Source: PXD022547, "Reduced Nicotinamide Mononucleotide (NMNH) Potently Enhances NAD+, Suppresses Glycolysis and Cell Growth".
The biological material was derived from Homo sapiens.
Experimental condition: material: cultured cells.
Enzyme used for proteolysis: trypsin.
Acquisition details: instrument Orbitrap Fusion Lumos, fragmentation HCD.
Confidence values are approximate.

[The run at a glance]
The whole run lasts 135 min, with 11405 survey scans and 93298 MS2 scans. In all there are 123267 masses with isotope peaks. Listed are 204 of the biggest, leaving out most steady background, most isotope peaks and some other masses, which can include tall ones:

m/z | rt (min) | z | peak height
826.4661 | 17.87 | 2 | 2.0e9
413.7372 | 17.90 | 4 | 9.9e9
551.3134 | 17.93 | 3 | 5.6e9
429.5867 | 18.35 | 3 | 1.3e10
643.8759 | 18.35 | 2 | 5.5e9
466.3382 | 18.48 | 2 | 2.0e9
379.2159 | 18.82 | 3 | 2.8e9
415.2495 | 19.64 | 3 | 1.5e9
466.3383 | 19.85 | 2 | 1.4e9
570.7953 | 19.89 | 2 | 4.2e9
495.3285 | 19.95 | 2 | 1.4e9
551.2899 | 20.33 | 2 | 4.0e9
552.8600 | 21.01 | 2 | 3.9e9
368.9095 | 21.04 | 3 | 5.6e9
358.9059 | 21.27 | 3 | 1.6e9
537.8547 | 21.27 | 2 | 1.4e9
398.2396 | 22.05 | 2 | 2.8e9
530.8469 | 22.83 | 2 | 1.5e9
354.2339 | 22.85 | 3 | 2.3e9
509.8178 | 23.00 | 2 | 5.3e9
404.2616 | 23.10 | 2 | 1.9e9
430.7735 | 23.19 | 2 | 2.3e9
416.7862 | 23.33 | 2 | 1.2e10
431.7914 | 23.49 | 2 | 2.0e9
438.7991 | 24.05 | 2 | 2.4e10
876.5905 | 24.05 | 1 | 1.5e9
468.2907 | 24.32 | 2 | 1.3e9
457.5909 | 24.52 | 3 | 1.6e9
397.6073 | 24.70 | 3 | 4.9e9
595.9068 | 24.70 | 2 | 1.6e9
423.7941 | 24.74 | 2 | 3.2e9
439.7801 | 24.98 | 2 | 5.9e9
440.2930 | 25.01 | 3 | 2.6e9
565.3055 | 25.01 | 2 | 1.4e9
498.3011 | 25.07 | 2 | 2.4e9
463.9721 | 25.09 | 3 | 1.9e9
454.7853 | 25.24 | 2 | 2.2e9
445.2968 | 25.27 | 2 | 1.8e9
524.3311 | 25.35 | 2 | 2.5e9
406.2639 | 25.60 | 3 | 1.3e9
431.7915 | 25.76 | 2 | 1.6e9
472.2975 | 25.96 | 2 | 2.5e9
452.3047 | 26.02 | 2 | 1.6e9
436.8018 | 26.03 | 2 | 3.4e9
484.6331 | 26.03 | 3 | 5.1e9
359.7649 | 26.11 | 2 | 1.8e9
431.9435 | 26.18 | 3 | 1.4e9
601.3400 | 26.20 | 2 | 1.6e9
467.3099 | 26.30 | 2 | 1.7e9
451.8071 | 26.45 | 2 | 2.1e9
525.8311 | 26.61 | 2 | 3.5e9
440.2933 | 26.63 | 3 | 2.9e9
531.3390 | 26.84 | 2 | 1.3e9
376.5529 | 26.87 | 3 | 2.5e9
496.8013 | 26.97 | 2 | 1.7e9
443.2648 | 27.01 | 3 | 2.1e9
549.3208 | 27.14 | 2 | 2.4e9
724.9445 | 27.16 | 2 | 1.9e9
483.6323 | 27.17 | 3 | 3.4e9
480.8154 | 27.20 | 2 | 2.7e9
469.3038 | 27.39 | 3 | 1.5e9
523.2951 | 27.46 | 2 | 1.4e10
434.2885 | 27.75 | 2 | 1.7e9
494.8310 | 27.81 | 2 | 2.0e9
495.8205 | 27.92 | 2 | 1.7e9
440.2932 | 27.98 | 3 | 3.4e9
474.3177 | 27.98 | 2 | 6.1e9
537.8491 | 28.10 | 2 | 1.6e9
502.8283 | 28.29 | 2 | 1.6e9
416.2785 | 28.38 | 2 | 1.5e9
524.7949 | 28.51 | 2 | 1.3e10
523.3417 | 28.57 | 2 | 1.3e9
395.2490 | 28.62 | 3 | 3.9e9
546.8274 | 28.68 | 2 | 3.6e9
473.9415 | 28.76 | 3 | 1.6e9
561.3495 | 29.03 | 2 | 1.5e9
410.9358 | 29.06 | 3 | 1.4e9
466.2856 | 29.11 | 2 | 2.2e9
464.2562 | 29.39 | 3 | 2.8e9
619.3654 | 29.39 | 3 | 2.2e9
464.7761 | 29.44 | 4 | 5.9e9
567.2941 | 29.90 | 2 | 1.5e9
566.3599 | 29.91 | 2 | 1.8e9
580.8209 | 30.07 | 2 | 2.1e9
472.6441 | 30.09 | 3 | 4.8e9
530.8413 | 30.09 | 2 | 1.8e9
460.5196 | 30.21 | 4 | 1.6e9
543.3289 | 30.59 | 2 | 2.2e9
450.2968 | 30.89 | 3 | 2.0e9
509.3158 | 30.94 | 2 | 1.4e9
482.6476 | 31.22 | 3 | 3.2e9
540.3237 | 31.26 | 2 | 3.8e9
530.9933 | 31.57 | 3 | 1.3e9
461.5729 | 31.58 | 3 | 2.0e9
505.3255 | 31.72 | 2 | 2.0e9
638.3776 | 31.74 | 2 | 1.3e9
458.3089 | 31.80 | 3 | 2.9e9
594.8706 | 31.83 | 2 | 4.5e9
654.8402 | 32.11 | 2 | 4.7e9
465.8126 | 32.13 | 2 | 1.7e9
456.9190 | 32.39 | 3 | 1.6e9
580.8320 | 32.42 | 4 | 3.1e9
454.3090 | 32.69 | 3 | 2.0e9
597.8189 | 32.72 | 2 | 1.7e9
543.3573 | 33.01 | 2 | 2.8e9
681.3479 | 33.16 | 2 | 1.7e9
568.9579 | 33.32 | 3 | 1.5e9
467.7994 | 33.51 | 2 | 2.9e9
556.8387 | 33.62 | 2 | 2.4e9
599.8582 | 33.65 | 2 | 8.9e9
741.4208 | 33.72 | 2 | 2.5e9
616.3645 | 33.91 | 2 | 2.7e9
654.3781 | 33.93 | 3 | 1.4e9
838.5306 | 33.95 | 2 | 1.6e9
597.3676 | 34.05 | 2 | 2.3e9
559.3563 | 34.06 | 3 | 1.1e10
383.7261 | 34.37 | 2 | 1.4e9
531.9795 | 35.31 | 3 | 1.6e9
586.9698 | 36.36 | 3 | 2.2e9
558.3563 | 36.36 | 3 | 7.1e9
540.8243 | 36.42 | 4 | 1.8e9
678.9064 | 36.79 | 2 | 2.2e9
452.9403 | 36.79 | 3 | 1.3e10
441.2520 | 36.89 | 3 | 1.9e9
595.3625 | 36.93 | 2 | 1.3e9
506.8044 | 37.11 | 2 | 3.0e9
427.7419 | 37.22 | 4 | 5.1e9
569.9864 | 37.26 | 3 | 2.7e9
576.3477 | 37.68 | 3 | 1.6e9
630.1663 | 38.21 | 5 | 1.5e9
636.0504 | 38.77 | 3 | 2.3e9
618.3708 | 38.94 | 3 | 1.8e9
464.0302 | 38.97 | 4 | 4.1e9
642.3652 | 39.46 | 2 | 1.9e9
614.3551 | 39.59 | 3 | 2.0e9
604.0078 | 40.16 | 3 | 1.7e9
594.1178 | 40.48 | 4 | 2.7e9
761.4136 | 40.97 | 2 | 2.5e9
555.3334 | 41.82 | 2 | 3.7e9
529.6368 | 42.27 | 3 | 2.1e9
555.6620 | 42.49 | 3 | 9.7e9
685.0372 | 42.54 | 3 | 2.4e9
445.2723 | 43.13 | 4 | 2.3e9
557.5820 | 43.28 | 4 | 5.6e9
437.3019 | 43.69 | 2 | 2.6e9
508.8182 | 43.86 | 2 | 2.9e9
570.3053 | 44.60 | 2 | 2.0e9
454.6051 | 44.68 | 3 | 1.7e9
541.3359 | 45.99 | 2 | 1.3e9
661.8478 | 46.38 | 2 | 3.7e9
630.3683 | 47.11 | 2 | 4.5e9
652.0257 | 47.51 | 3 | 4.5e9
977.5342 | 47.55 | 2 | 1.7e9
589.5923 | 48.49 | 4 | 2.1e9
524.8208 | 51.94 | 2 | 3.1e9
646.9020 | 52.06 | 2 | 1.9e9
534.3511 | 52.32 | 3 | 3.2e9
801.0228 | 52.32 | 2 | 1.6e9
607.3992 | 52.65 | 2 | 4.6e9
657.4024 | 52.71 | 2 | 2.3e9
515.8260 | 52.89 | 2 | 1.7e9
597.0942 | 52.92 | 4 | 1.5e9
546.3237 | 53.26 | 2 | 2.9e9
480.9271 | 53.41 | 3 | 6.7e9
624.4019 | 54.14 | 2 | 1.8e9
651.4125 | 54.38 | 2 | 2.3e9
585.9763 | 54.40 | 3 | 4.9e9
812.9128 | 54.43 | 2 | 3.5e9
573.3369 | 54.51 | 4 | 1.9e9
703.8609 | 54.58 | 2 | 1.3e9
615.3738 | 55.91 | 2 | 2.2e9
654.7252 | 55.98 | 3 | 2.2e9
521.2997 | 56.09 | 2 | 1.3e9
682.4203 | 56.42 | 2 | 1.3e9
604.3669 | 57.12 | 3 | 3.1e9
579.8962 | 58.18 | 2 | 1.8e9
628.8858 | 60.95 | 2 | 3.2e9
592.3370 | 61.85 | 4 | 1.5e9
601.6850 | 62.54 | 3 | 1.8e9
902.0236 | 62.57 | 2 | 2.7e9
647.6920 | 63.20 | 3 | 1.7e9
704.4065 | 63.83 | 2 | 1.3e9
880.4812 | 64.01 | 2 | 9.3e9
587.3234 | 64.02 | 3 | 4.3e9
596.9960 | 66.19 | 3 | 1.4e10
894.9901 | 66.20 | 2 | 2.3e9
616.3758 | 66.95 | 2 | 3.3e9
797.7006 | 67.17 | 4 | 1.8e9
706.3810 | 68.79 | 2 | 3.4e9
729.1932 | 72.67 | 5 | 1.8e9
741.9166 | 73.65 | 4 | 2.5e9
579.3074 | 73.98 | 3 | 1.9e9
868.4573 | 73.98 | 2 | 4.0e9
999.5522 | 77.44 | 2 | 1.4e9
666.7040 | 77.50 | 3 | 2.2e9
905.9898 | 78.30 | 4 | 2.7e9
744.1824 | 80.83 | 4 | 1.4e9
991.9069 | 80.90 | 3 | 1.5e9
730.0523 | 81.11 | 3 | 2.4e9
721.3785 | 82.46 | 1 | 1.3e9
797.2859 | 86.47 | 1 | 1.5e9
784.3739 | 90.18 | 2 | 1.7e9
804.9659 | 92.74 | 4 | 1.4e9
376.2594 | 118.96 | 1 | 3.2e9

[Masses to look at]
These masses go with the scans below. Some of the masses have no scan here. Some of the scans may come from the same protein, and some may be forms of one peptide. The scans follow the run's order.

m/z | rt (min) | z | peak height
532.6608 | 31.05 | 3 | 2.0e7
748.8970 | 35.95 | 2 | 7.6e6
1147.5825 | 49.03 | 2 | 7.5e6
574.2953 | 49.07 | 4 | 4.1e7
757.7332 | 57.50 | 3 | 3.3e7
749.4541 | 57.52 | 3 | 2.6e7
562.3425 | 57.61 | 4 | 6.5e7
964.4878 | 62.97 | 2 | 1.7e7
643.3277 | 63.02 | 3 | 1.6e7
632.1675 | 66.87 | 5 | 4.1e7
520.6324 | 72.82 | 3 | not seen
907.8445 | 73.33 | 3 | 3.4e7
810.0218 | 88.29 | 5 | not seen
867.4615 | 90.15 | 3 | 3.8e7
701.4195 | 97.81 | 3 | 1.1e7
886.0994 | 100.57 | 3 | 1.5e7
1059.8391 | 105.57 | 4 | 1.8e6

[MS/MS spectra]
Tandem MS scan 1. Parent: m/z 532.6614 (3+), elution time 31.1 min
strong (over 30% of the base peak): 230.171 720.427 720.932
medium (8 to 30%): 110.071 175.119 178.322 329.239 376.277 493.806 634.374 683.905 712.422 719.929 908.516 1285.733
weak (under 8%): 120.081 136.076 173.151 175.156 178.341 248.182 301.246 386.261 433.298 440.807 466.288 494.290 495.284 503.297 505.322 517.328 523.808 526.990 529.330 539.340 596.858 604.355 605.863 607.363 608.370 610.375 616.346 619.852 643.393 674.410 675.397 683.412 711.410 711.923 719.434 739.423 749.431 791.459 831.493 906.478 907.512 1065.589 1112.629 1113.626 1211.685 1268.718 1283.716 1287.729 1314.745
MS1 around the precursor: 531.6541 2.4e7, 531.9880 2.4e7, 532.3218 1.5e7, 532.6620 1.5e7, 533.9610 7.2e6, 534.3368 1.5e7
Annotated peaks:
- 136.076: immonium Y
- 230.171: intact tag
- 301.246: a1
- 329.239: b1
- 376.277: y1
- 386.261: b2
- 493.806: b5²⁺
- 526.990: p-NH3³⁺
- 529.330: b6²⁺
- 539.340: y2
- 596.858: y6-H2O²⁺
- 605.863: y6²⁺
- 610.375: y3
- 634.374: y7²⁺
- 739.423: y4
Match: [+229.1629]-VGNK[+229.1629]EAYK[+229.1629]
Certainty: 0.99
Source protein: Aspartyl/asparaginyl beta-hydroxylase (ASPH, Q12797)

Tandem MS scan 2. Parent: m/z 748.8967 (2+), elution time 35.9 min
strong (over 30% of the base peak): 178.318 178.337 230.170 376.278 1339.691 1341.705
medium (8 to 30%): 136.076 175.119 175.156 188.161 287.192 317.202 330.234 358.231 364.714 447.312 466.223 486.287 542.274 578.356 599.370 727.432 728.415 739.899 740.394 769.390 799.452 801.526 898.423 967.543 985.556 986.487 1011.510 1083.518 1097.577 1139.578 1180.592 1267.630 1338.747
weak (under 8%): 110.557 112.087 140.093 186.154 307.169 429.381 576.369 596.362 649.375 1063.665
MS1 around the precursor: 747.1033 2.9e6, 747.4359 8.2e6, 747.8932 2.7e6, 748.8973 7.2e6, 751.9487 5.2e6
Annotated peaks:
- 112.087: immonium R-NH3
- 136.076: immonium Y
- 175.119: y1
- 230.170: intact tag
- 330.234: a1
- 358.231: b1
- 486.287: b2
- 599.370: b3
- 728.415: b4
- 739.899: p-H2O²⁺
- 740.394: p-NH3²⁺
- 769.390: y7
- 799.452: b5
- 898.423: y8
- 967.543: b7-H2O
- 985.556: b7
- 1011.510: y9
- 1139.578: y10
Match: [+229.1629]-QQLEAVSYSSR
Certainty: 0.99
Source protein: Renalase (RNLS, Q5VYX0)

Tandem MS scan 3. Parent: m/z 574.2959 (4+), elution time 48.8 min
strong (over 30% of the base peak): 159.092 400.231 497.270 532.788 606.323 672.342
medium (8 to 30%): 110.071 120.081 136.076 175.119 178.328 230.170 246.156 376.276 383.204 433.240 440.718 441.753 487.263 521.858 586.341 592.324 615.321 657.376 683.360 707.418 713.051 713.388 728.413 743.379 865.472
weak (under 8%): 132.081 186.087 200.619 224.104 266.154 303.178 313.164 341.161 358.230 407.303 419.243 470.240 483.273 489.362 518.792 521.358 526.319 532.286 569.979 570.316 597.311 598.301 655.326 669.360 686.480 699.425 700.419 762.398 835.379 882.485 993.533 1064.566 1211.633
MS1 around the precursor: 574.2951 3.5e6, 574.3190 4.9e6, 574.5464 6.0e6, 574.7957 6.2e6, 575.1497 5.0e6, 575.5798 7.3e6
Annotated peaks:
- 110.071: immonium H
- 120.081: immonium F
- 159.092: immonium W
- 175.119: y1
- 186.087: int. GQ
- 200.619: y4²⁺
- 230.170: intact tag
- 246.156: y2
- 303.178: y3
- 341.161: int. PGW
- 358.230: b2
- 383.204: y4-NH3
- 400.231: y4
- 433.240: b7²⁺
- 470.240: y5-NH3
- 487.263: y5
- 497.270: b8²⁺
- 532.788: b9²⁺
- 586.341: b4
- 597.311: y6-H2O
- 598.301: y6-NH3
- 606.323: b10²⁺
- 615.321: y6
- 657.376: b5
- 672.342: y7
- 683.360: b12²⁺
- 700.419: a6
- 728.413: b6
- 743.379: y8
- 865.472: b7
- 993.533: b8
- 1064.566: b9
- 1211.633: b10
Match: [+229.1629]-GAVEAAHQAFPGWAGQSPGAR
Certainty: 0.99
Source protein: Aldehyde dehydrogenase family 16 member A1 (ALDH16A1, Q8IZ83)

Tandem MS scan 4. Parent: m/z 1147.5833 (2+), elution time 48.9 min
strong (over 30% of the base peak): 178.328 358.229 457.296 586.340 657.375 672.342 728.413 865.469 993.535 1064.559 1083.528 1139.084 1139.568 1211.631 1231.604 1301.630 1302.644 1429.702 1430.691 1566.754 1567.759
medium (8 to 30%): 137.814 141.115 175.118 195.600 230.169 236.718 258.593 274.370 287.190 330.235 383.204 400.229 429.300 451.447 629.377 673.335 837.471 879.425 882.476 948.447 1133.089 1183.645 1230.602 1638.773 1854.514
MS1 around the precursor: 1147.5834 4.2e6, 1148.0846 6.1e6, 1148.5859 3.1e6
Same neutral mass as scan 3, at another charge and at about the same time. The peaks in common include scan 3's b6, b7, b8, b9, b10, y1, y4 and y7.
Annotated peaks:
- 175.118: y1
- 230.169: intact tag
- 287.190: b1
- 330.235: a2
- 358.229: b2
- 383.204: y4-NH3
- 400.229: y4
- 429.300: a3
- 457.296: b3
- 586.340: b4
- 629.377: a5
- 657.375: b5
- 672.342: y7
- 728.413: b6
- 837.471: a7
- 865.469: b7
- 993.535: b8
- 1064.559: b9
- 1083.528: y11
- 1139.084: p-NH3²⁺
- 1183.645: a10
- 1211.631: b10
- 1230.602: y12
- 1231.604: y12 13C
- 1301.630: y13
- 1302.644: y13 13C
- 1429.702: y14
- 1566.754: y15
- 1567.759: y15 13C
Match: [+229.1629]-GAVEAAHQAFPGWAGQSPGAR
Certainty: 0.99
Source protein: Aldehyde dehydrogenase family 16 member A1 (ALDH16A1, Q8IZ83)

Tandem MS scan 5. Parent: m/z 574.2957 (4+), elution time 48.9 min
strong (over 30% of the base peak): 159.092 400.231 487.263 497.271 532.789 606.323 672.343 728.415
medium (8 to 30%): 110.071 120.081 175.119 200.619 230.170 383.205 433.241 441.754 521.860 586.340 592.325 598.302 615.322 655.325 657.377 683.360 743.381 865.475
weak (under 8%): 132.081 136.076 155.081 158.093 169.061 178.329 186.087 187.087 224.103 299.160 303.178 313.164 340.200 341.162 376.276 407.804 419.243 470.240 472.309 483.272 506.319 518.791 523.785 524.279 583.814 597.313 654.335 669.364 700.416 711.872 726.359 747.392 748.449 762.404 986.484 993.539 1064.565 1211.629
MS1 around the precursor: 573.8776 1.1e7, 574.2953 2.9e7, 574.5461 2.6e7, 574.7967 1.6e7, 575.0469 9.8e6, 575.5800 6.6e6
Same precursor as scan 3 and at about the same time. Shared peaks include scan 3's y1, y3, y4, y4²⁺, y5, y6, y7 and y8.
Annotated peaks:
- 110.071: immonium H
- 120.081: immonium F
- 155.081: int. PG
- 158.093: y1-NH3
- 159.092: immonium W
- 175.119: y1
- 186.087: int. GQ
- 200.619: y4²⁺
- 230.170: intact tag
- 299.160: y6-H2O²⁺
- 303.178: y3
- 341.162: int. PGW
- 383.205: y4-NH3
- 400.231: y4
- 433.241: b7²⁺
- 470.240: y5-NH3
- 487.263: y5
- 497.271: b8²⁺
- 523.785: b9-H2O²⁺
- 524.279: b9-NH3²⁺
- 532.789: b9²⁺
- 586.340: b4
- 597.313: y6-H2O
- 606.323: b10²⁺
- 615.322: y6
- 654.335: y7-H2O
- 657.377: b5
- 672.343: y7
- 683.360: b12²⁺
- 700.416: a6
- 726.359: y8-NH3
- 728.415: b6
- 743.381: y8
- 865.475: b7
- 986.484: y10
- 993.539: b8
- 1064.565: b9
- 1211.629: b10
Match: [+229.1629]-GAVEAAHQAFPGWAGQSPGAR
Certainty: 0.99
Source protein: Aldehyde dehydrogenase family 16 member A1 (ALDH16A1, Q8IZ83)

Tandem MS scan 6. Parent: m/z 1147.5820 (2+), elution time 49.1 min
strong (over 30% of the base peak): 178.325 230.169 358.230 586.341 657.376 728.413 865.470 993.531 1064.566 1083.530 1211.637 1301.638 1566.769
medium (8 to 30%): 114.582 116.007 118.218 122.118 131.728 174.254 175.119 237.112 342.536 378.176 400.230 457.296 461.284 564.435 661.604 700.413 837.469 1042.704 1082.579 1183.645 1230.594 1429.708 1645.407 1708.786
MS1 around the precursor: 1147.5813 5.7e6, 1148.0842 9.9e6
Same precursor as scan 4 and at about the same time. Recurring here: scan 4's b10, y1, y4, y11, y12, y13, y14 and y15.
Annotated peaks:
- 175.119: y1
- 230.169: intact tag
- 358.230: b2
- 400.230: y4
- 457.296: b3
- 586.341: b4
- 657.376: b5
- 728.413: b6
- 865.470: b7
- 993.531: b8
- 1064.566: b9
- 1083.530: y11
- 1183.645: a10
- 1211.637: b10
- 1230.594: y12
- 1301.638: y13
- 1429.708: y14
- 1566.769: y15
Match: [+229.1629]-GAVEAAHQAFPGWAGQSPGAR
Certainty: 0.99
Source protein: Aldehyde dehydrogenase family 16 member A1 (ALDH16A1, Q8IZ83)

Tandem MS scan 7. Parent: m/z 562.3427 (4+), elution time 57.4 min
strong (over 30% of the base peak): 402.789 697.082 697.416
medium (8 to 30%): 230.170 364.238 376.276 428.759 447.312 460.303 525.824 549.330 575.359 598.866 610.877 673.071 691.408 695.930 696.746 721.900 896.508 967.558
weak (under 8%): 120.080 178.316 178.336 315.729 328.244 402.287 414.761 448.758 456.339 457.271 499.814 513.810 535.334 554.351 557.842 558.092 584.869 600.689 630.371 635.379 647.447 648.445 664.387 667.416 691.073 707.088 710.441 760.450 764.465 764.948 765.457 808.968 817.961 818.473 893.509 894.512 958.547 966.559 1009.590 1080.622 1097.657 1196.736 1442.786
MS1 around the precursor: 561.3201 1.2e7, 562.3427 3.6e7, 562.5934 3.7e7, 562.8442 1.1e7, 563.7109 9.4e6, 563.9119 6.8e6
Annotated peaks:
- 230.170: intact tag
- 364.238: b4²⁺
- 376.276: y1
- 402.789: y3²⁺
- 428.759: b5²⁺
- 447.312: y2
- 448.758: b6-NH3²⁺
- 456.339: b2
- 457.271: b6²⁺
- 460.303: y4²⁺
- 513.810: b7²⁺
- 525.824: y5²⁺
- 549.330: b8²⁺
- 557.842: p-H2O⁴⁺
- 558.092: p-NH3⁴⁺
- 575.359: y6²⁺
- 598.866: b9²⁺
- 600.689: b12³⁺
- 610.877: y7²⁺
- 635.379: y13³⁺
- 664.387: b10²⁺
- 667.416: y8²⁺
- 695.930: y9²⁺
- 710.441: b4-NH3
- 721.900: b11²⁺
- 760.450: y10²⁺
- 817.961: y11²⁺
- 896.508: b6-NH3
- 1009.590: b7-NH3
- 1080.622: b8-NH3
- 1097.657: b8
- 1442.786: b11
Match: [+229.1629]-LIRDEGLAVMDK[+229.1629]AK[+229.1629]
Certainty: 0.99
Source protein: Aspartyl/asparaginyl beta-hydroxylase (ASPH, Q12797)

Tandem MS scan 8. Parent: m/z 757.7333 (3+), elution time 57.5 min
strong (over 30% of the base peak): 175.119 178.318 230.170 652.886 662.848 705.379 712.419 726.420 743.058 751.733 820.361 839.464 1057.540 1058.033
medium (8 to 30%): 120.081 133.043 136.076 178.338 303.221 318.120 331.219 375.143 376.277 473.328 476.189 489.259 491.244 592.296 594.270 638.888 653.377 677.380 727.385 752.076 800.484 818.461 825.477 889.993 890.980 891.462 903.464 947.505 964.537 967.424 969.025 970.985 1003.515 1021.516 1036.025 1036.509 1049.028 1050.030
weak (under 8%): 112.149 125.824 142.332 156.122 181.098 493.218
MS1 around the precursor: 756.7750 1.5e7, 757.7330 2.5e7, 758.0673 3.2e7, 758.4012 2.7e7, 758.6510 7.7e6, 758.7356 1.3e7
Annotated peaks:
- 120.081: immonium F
- 133.043: immonium C(cam)
- 175.119: y1
- 230.170: intact tag
- 303.221: a1
- 318.120: y2-NH3
- 331.219: b1
- 375.143: y3-NH3
- 476.189: y4-NH3
- 491.244: b2
- 493.218: y4
- 592.296: b3
- 594.270: y5
- 652.886: b7²⁺
- 662.848: y9²⁺
- 677.380: a4
- 705.379: b4
- 726.420: b8²⁺
- 751.733: p-H2O³⁺
- 818.461: b5
- 820.361: y7
- 839.464: b10²⁺
- 889.993: b11²⁺
- 890.980: y13²⁺
- 947.505: b6
- 967.424: y8
- 969.025: b13²⁺
- 970.985: y14²⁺
- 1049.028: b14²⁺
Match: [+229.1629]-TC[+57.0215]TLLEK[+229.1629]FPETTGC[+57.0215]R
Certainty: 0.99
Source protein: Aspartyl/asparaginyl beta-hydroxylase (ASPH, Q12797)

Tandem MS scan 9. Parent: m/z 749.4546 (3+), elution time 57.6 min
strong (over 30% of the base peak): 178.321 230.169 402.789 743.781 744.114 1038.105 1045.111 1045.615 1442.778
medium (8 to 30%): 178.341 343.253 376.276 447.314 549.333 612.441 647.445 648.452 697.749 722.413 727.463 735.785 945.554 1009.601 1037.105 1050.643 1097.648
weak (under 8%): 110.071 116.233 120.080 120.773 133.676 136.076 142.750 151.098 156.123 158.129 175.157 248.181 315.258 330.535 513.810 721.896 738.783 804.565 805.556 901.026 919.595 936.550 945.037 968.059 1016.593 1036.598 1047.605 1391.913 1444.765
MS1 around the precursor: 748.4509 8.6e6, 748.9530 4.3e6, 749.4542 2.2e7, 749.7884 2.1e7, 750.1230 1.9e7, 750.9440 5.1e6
The same neutral mass as scan 7, at another charge and at about the same time. Shared peaks include that scan's b7²⁺, b8, b8²⁺, b11, b11²⁺, y1, y2 and y3²⁺.
Annotated peaks:
- 230.169: intact tag
- 315.258: a1
- 343.253: b1
- 376.276: y1
- 402.789: y3²⁺
- 447.314: y2
- 513.810: b7²⁺
- 549.333: b8²⁺
- 612.441: b3
- 721.896: b11²⁺
- 727.463: b4
- 743.781: p-NH3³⁺
- 744.114: p-NH3³⁺ 13C
- 804.565: y3
- 919.595: y4
- 1050.643: y5
- 1097.648: b8
- 1442.778: b11
Match: [+229.1629]-LIRDEGLAVMDK[+229.1629]AK[+229.1629]
Certainty: 0.99
Source protein: Aspartyl/asparaginyl beta-hydroxylase (ASPH, Q12797)

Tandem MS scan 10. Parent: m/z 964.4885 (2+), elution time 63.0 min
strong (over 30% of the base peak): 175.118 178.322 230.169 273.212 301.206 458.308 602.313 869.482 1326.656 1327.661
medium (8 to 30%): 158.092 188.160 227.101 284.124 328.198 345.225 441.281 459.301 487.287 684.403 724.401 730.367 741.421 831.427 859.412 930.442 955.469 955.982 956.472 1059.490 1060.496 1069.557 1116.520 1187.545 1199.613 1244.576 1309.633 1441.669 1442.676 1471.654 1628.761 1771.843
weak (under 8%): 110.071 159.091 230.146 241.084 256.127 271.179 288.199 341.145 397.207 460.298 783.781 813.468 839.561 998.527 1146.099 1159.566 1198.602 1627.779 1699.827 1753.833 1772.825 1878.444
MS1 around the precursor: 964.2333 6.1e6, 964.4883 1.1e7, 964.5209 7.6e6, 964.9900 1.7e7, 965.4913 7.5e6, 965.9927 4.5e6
Annotated peaks:
- 158.092: y1-NH3
- 159.091: immonium W
- 175.118: y1
- 227.101: int. PE
- 230.169: intact tag
- 271.179: y2-NH3
- 273.212: a1
- 284.124: int. GPE
- 288.199: y2
- 301.206: b1
- 328.198: y3-NH3
- 345.225: y3
- 397.207: int. GPEL
- 441.281: y4-NH3
- 458.308: y4
- 487.287: b2
- 602.313: b3
- 684.403: y6
- 724.401: y7-NH3
- 730.367: b4
- 741.421: y7
- 859.412: b5
- 869.482: y9
- 930.442: b6
- 955.469: p-H2O²⁺
- 955.982: p-NH3²⁺
- 998.527: y10
- 1059.490: b7
- 1060.496: b7 13C
- 1069.557: y11
- 1116.520: b8
- 1187.545: b9
- 1198.602: y12
- 1199.613: y12 13C
- 1244.576: b10
- 1309.633: y13-NH3
- 1326.656: y13
- 1327.661: y13 13C
- 1441.669: y14
- 1442.676: y14 13C
- 1627.779: y15
- 1753.833: b15
Match: [+229.1629]-AWDQEAEGAGPELGLR
Certainty: 0.99
Source protein: Aldehyde dehydrogenase family 16 member A1 (ALDH16A1, Q8IZ83)

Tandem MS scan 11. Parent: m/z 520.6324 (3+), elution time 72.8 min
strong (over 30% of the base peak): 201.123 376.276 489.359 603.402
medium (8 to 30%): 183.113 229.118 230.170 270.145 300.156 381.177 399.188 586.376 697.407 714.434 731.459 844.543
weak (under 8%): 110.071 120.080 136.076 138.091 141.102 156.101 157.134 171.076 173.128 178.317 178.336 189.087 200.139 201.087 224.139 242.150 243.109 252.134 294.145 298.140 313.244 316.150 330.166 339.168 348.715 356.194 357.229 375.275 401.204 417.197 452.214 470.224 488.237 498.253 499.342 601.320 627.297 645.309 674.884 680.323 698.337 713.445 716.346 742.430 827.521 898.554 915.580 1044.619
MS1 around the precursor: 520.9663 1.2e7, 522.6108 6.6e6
Annotated peaks:
- 171.076: int. ST-H2O
- 189.087: int. ST
- 201.087: int. EA
- 201.123: a2
- 229.118: b2
- 230.170: intact tag
- 242.150: int. LQ
- 243.109: int. QN
- 298.140: b3-H2O
- 300.156: int. VEA
- 316.150: b3
- 330.166: int. TVE
- 356.194: int. LQN
- 376.276: y1
- 399.188: b4-H2O
- 401.204: int. TVEA
- 417.197: b4
- 489.359: y2
- 498.253: b5-H2O
- 586.376: y3-NH3
- 603.402: y3
- 627.297: b6-H2O
- 645.309: b6
- 698.337: b7-H2O
- 713.445: y4-H2O
- 714.434: y4-NH3
- 716.346: b7
- 731.459: y4
- 827.521: y5-NH3
- 844.543: y5
- 898.554: y6-NH3
- 915.580: y6
- 1044.619: y7
Match: DLSTVEALQNLK[+229.1629]
Certainty: 0.99
Source protein: Acidic leucine-rich nuclear phosphoprotein 32 family member E (ANP32E, Q9BTT0)

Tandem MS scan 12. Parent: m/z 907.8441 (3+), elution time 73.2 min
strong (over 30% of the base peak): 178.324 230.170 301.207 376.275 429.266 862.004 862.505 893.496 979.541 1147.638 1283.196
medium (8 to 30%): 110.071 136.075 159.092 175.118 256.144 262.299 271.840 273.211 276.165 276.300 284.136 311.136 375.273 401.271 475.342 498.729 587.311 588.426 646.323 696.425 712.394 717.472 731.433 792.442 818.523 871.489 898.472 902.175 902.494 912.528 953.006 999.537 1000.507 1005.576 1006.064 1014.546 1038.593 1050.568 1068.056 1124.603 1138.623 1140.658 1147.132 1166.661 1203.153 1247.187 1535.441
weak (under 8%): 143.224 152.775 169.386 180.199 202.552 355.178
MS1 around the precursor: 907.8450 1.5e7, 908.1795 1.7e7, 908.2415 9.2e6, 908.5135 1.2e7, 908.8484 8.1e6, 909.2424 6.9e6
Annotated peaks:
- 136.075: immonium Y
- 159.092: immonium W
- 230.170: intact tag
- 273.211: a1
- 301.207: b1
- 376.275: y1
- 401.271: a2
- 429.266: b2
- 475.342: y2
- 588.426: y3
- 712.394: b4
- 717.472: y4
- 818.523: y5
- 862.004: y11²⁺
- 898.472: b5
- 902.175: p-NH3³⁺
- 912.528: y12²⁺
- 999.537: b6
- 1005.576: y13²⁺
- 1038.593: y7
- 1138.623: y15-NH3²⁺
- 1147.132: y15²⁺
Match: [+229.1629]-AQPWWTPK[+229.1629]ETGYTELVK[+229.1629]
Certainty: 0.99
Source protein: Aspartyl/asparaginyl beta-hydroxylase (ASPH, Q12797)

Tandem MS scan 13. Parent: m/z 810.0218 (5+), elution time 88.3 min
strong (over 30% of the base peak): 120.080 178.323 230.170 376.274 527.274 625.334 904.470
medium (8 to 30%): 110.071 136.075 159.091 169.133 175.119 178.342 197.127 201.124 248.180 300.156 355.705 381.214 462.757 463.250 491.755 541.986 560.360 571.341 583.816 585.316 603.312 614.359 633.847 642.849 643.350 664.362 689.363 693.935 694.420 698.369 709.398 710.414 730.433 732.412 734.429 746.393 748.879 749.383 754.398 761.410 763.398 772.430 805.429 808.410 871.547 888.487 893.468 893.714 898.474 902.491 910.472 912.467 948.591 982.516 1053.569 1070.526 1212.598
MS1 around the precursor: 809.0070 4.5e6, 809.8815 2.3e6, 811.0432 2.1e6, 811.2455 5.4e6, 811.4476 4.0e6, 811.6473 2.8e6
Annotated peaks:
- 110.071: immonium H
- 230.170: intact tag
- 300.156: int. IAD
- 355.705: b4²⁺
- 376.274: y1
- 381.214: y4²⁺
- 462.757: b6²⁺
- 527.274: b7²⁺
- 583.816: b8²⁺
- 603.312: y13³⁺
- 625.334: b9-H2O²⁺
- 664.362: y3
- 689.363: b10-H2O²⁺
- 698.369: b10²⁺
- 710.414: b4
- 746.393: b11-NH3²⁺
- 748.879: y10²⁺
- 749.383: y10²⁺ 13C
- 761.410: y4
- 805.429: y11²⁺
- 808.410: y19³⁺
- 898.474: y5
- 904.470: b14²⁺
Match: [+229.1629]-ITHEVDELTQIIADVSQDPTLPRTEDHPC[+57.0215]QK[+229.1629] selected as M+2
Certainty: 0.90
Source protein: DNA-directed RNA polymerase II subunit RPB9 (POLR2I, P36954)

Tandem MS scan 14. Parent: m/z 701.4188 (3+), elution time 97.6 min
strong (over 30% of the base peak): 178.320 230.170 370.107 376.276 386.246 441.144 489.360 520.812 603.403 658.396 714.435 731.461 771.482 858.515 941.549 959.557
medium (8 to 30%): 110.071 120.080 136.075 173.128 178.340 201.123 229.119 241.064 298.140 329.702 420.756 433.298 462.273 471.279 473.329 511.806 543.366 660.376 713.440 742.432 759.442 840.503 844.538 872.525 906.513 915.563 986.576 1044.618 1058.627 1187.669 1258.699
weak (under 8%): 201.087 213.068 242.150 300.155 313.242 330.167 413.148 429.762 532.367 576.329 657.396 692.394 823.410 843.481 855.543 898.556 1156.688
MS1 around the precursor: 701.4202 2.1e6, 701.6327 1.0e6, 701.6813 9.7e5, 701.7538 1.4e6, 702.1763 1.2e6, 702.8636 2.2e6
Compared with scan 11, this peptide measures about 542.36 Da heavier. Recurring here: scan 11's y1, y2, y3, y4, y5 and y7. Shifted by that mass: scan 11's b2 to 771.482 (b4 here), b3 to 858.515 (b5 here), b4 to 959.557 (b6 here), b6 to 1187.669 (b8 here), b7 to 1258.699 (b9 here).
Annotated peaks:
- 173.128: int. LS-CO
- 201.087: int. EA
- 201.123: int. LS
- 229.119: int. DL
- 230.170: intact tag
- 242.150: int. LQ
- 300.155: int. VEA
- 329.702: b3²⁺
- 330.167: int. TVE
- 376.276: y1
- 386.246: b4²⁺
- 420.756: b5-H2O²⁺
- 429.762: b5²⁺
- 471.279: b6-H2O²⁺
- 489.360: y2
- 520.812: b7-H2O²⁺
- 543.366: b2
- 603.403: y3
- 658.396: b3
- 714.435: y4-NH3
- 731.461: y4
- 771.482: b4
- 840.503: b5-H2O
- 844.538: y5
- 858.515: b5
- 898.556: y6-NH3
- 941.549: b6-H2O
- 959.557: b6
- 1044.618: y7
- 1058.627: b7
- 1187.669: b8
- 1258.699: b9
Match: [+229.1629]-IK[+72.0211]DLSTVEALQNLK[+229.1629]
Certainty: 0.75
Source protein: Acidic leucine-rich nuclear phosphoprotein 32 family member E (ANP32E, Q9BTT0), if the peptide is right

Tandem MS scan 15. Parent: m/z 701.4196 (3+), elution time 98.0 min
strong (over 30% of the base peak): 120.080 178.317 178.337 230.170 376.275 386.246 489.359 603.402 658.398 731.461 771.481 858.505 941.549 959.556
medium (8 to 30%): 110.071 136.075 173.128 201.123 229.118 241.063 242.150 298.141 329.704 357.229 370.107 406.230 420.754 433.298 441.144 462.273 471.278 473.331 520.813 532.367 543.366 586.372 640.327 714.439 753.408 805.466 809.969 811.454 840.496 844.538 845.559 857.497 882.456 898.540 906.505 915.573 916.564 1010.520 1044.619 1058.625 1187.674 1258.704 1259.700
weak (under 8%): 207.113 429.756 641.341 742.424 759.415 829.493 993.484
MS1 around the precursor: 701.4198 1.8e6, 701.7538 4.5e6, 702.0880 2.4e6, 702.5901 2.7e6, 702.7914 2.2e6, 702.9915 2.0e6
Relative to scan 11, the neutral mass is about 542.36 Da heavier. Shared peaks include that scan's y1, y2, y3, y4, y5, y6 and y7. Moved by the same mass: that scan's b2 to 771.481 (b4 here), b3 to 858.505 (b5 here), b4 to 959.556 (b6 here), b6 to 1187.674 (b8 here), b7 to 1258.704 (b9 here).
Annotated peaks:
- 173.128: int. LS-CO
- 201.123: int. LS
- 229.118: int. DL
- 230.170: intact tag
- 242.150: int. LQ
- 329.704: b3²⁺
- 376.275: y1
- 386.246: b4²⁺
- 420.754: b5-H2O²⁺
- 429.756: b5²⁺
- 471.278: b6-H2O²⁺
- 489.359: y2
- 520.813: b7-H2O²⁺
- 543.366: b2
- 586.372: y3-NH3
- 603.402: y3
- 658.398: b3
- 714.439: y4-NH3
- 731.461: y4
- 771.481: b4
- 840.496: b5-H2O
- 844.538: y5
- 858.505: b5
- 898.540: y6-NH3
- 915.573: y6
- 941.549: b6-H2O
- 959.556: b6
- 1044.619: y7
- 1058.625: b7
- 1187.674: b8
- 1258.704: b9
Match: [+229.1629]-IK[+72.0211]DLSTVEALQNLK[+229.1629]
Certainty: 0.75
Source protein: Acidic leucine-rich nuclear phosphoprotein 32 family member E (ANP32E, Q9BTT0), if the peptide is right

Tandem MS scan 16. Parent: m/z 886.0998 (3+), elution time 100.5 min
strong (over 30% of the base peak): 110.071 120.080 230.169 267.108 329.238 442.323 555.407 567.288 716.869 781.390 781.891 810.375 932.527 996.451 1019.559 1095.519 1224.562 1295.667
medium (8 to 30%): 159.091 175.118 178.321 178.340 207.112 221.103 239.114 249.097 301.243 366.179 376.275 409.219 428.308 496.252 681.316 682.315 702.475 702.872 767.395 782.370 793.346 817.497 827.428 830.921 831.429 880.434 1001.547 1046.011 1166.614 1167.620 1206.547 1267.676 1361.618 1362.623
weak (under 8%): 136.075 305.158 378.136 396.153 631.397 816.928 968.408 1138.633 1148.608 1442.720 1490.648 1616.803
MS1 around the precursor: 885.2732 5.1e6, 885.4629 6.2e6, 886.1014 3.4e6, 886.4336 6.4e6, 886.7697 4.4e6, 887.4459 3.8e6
Annotated peaks:
- 110.071: immonium H
- 120.080: immonium F
- 159.091: immonium W
- 175.118: y1
- 230.169: intact tag
- 239.114: int. EH-CO
- 249.097: int. EH-H2O
- 267.108: int. EH
- 301.243: a1
- 305.158: y2-NH3
- 329.238: b1
- 366.179: int. HEV
- 396.153: int. EHE
- 409.219: y3
- 442.323: b2
- 496.252: y4
- 555.407: b3
- 567.288: y5
- 681.316: y11²⁺
- 682.315: y6
- 702.475: b4
- 716.869: b10²⁺
- 781.390: b11²⁺
- 781.891: b11²⁺ 13C
- 793.346: y7-NH3
- 810.375: y7
- 817.497: b5
- 830.921: b12²⁺
- 831.429: b12²⁺ 13C
- 932.527: b6
- 996.451: y8
- 1001.547: b7-H2O
- 1019.559: b7
- 1095.519: y9
- 1148.608: b8-H2O
- 1206.547: y10-H2O
- 1224.562: y10
- 1267.676: a9
- 1295.667: b9
- 1361.618: y11
- 1362.623: y11 13C
- 1490.648: y12
Match: [+229.1629]-VLIFDDSFEHEVWQDASSFR
Certainty: 0.99
Source protein: Aspartyl/asparaginyl beta-hydroxylase (ASPH, Q12797)

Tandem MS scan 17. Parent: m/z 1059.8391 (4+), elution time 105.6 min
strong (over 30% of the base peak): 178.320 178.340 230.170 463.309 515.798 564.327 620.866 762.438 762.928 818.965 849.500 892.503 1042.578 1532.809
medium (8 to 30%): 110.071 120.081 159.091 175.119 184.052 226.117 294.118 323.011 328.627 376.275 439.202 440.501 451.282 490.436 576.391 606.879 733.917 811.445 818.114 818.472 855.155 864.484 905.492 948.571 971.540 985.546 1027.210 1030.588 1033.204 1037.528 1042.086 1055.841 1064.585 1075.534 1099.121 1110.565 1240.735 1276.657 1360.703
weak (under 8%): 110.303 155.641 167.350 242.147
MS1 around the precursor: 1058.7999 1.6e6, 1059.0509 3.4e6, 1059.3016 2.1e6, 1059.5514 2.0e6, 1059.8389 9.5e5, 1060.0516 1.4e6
Annotated peaks:
- 110.071: immonium H
- 120.081: immonium F
- 159.091: immonium W
- 230.170: intact tag
- 376.275: y1
- 451.282: b5²⁺
- 463.309: y2
- 515.798: b6²⁺
- 564.327: b7²⁺
- 576.391: y3
- 620.866: b8²⁺
- 733.917: b10²⁺
- 762.438: b11²⁺
- 818.114: y19³⁺
- 818.965: b12²⁺
- 849.500: y5
- 892.503: b13²⁺
- 948.571: y6
- 985.546: b14²⁺
- 1030.588: b6
- 1042.086: b15²⁺
- 1240.735: b8
- 1532.809: y11
Match: [+229.1629]-AK[+229.1629]GGEEPLPEGLFWLLVTGHIPTEEQVSWLSK[+229.1629] selected as M+1
Certainty: 0.99
Source protein: Citrate synthase, mitochondrial (CS, O75390)

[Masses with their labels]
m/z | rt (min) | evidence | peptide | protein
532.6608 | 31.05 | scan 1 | [+229.1629]-VGNK[+229.1629]EAYK[+229.1629] | ASPH
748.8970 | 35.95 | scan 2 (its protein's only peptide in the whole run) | [+229.1629]-QQLEAVSYSSR | RNLS (rests on one peptide)
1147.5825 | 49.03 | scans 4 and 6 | [+229.1629]-GAVEAAHQAFPGWAGQSPGAR | ALDH16A1
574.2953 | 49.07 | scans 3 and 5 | [+229.1629]-GAVEAAHQAFPGWAGQSPGAR | ALDH16A1
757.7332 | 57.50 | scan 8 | [+229.1629]-TC[+57.0215]TLLEK[+229.1629]FPETTGC[+57.0215]R | ASPH
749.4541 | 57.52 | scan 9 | [+229.1629]-LIRDEGLAVMDK[+229.1629]AK[+229.1629] | ASPH
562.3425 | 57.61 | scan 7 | [+229.1629]-LIRDEGLAVMDK[+229.1629]AK[+229.1629] | ASPH
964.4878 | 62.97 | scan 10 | [+229.1629]-AWDQEAEGAGPELGLR | ALDH16A1
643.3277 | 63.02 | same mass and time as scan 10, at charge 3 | [+229.1629]-AWDQEAEGAGPELGLR | ALDH16A1
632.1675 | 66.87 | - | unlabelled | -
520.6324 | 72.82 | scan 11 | DLSTVEALQNLK[+229.1629] | ANP32E
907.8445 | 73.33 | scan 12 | [+229.1629]-AQPWWTPK[+229.1629]ETGYTELVK[+229.1629] | ASPH
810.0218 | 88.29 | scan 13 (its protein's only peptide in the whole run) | [+229.1629]-ITHEVDELTQIIADVSQDPTLPRTEDHPC[+57.0215]QK[+229.1629] selected as M+2 | POLR2I (rests on one peptide)
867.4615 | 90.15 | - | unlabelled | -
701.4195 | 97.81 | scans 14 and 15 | [+229.1629]-IK[+72.0211]DLSTVEALQNLK[+229.1629] (uncertain) | ANP32E, if the peptide is right
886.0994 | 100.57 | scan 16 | [+229.1629]-VLIFDDSFEHEVWQDASSFR | ASPH
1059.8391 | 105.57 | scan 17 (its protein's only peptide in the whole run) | [+229.1629]-AK[+229.1629]GGEEPLPEGLFWLLVTGHIPTEEQVSWLSK[+229.1629] selected as M+1 | CS (rests on one peptide)

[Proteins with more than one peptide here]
- Scans 1, 7, 8, 9, 12 and 16: 5 peptides of Aspartyl/asparaginyl beta-hydroxylase (ASPH, Q12797). These scans cover residues 538-545, 572-588, 596-609, 647-661 and 716-735 of its 758 residues.
- Scans 3, 4, 5, 6 and 10: 2 peptides of Aldehyde dehydrogenase family 16 member A1 (ALDH16A1, Q8IZ83). These scans cover residues 568-588 and 774-789 of its 802 residues.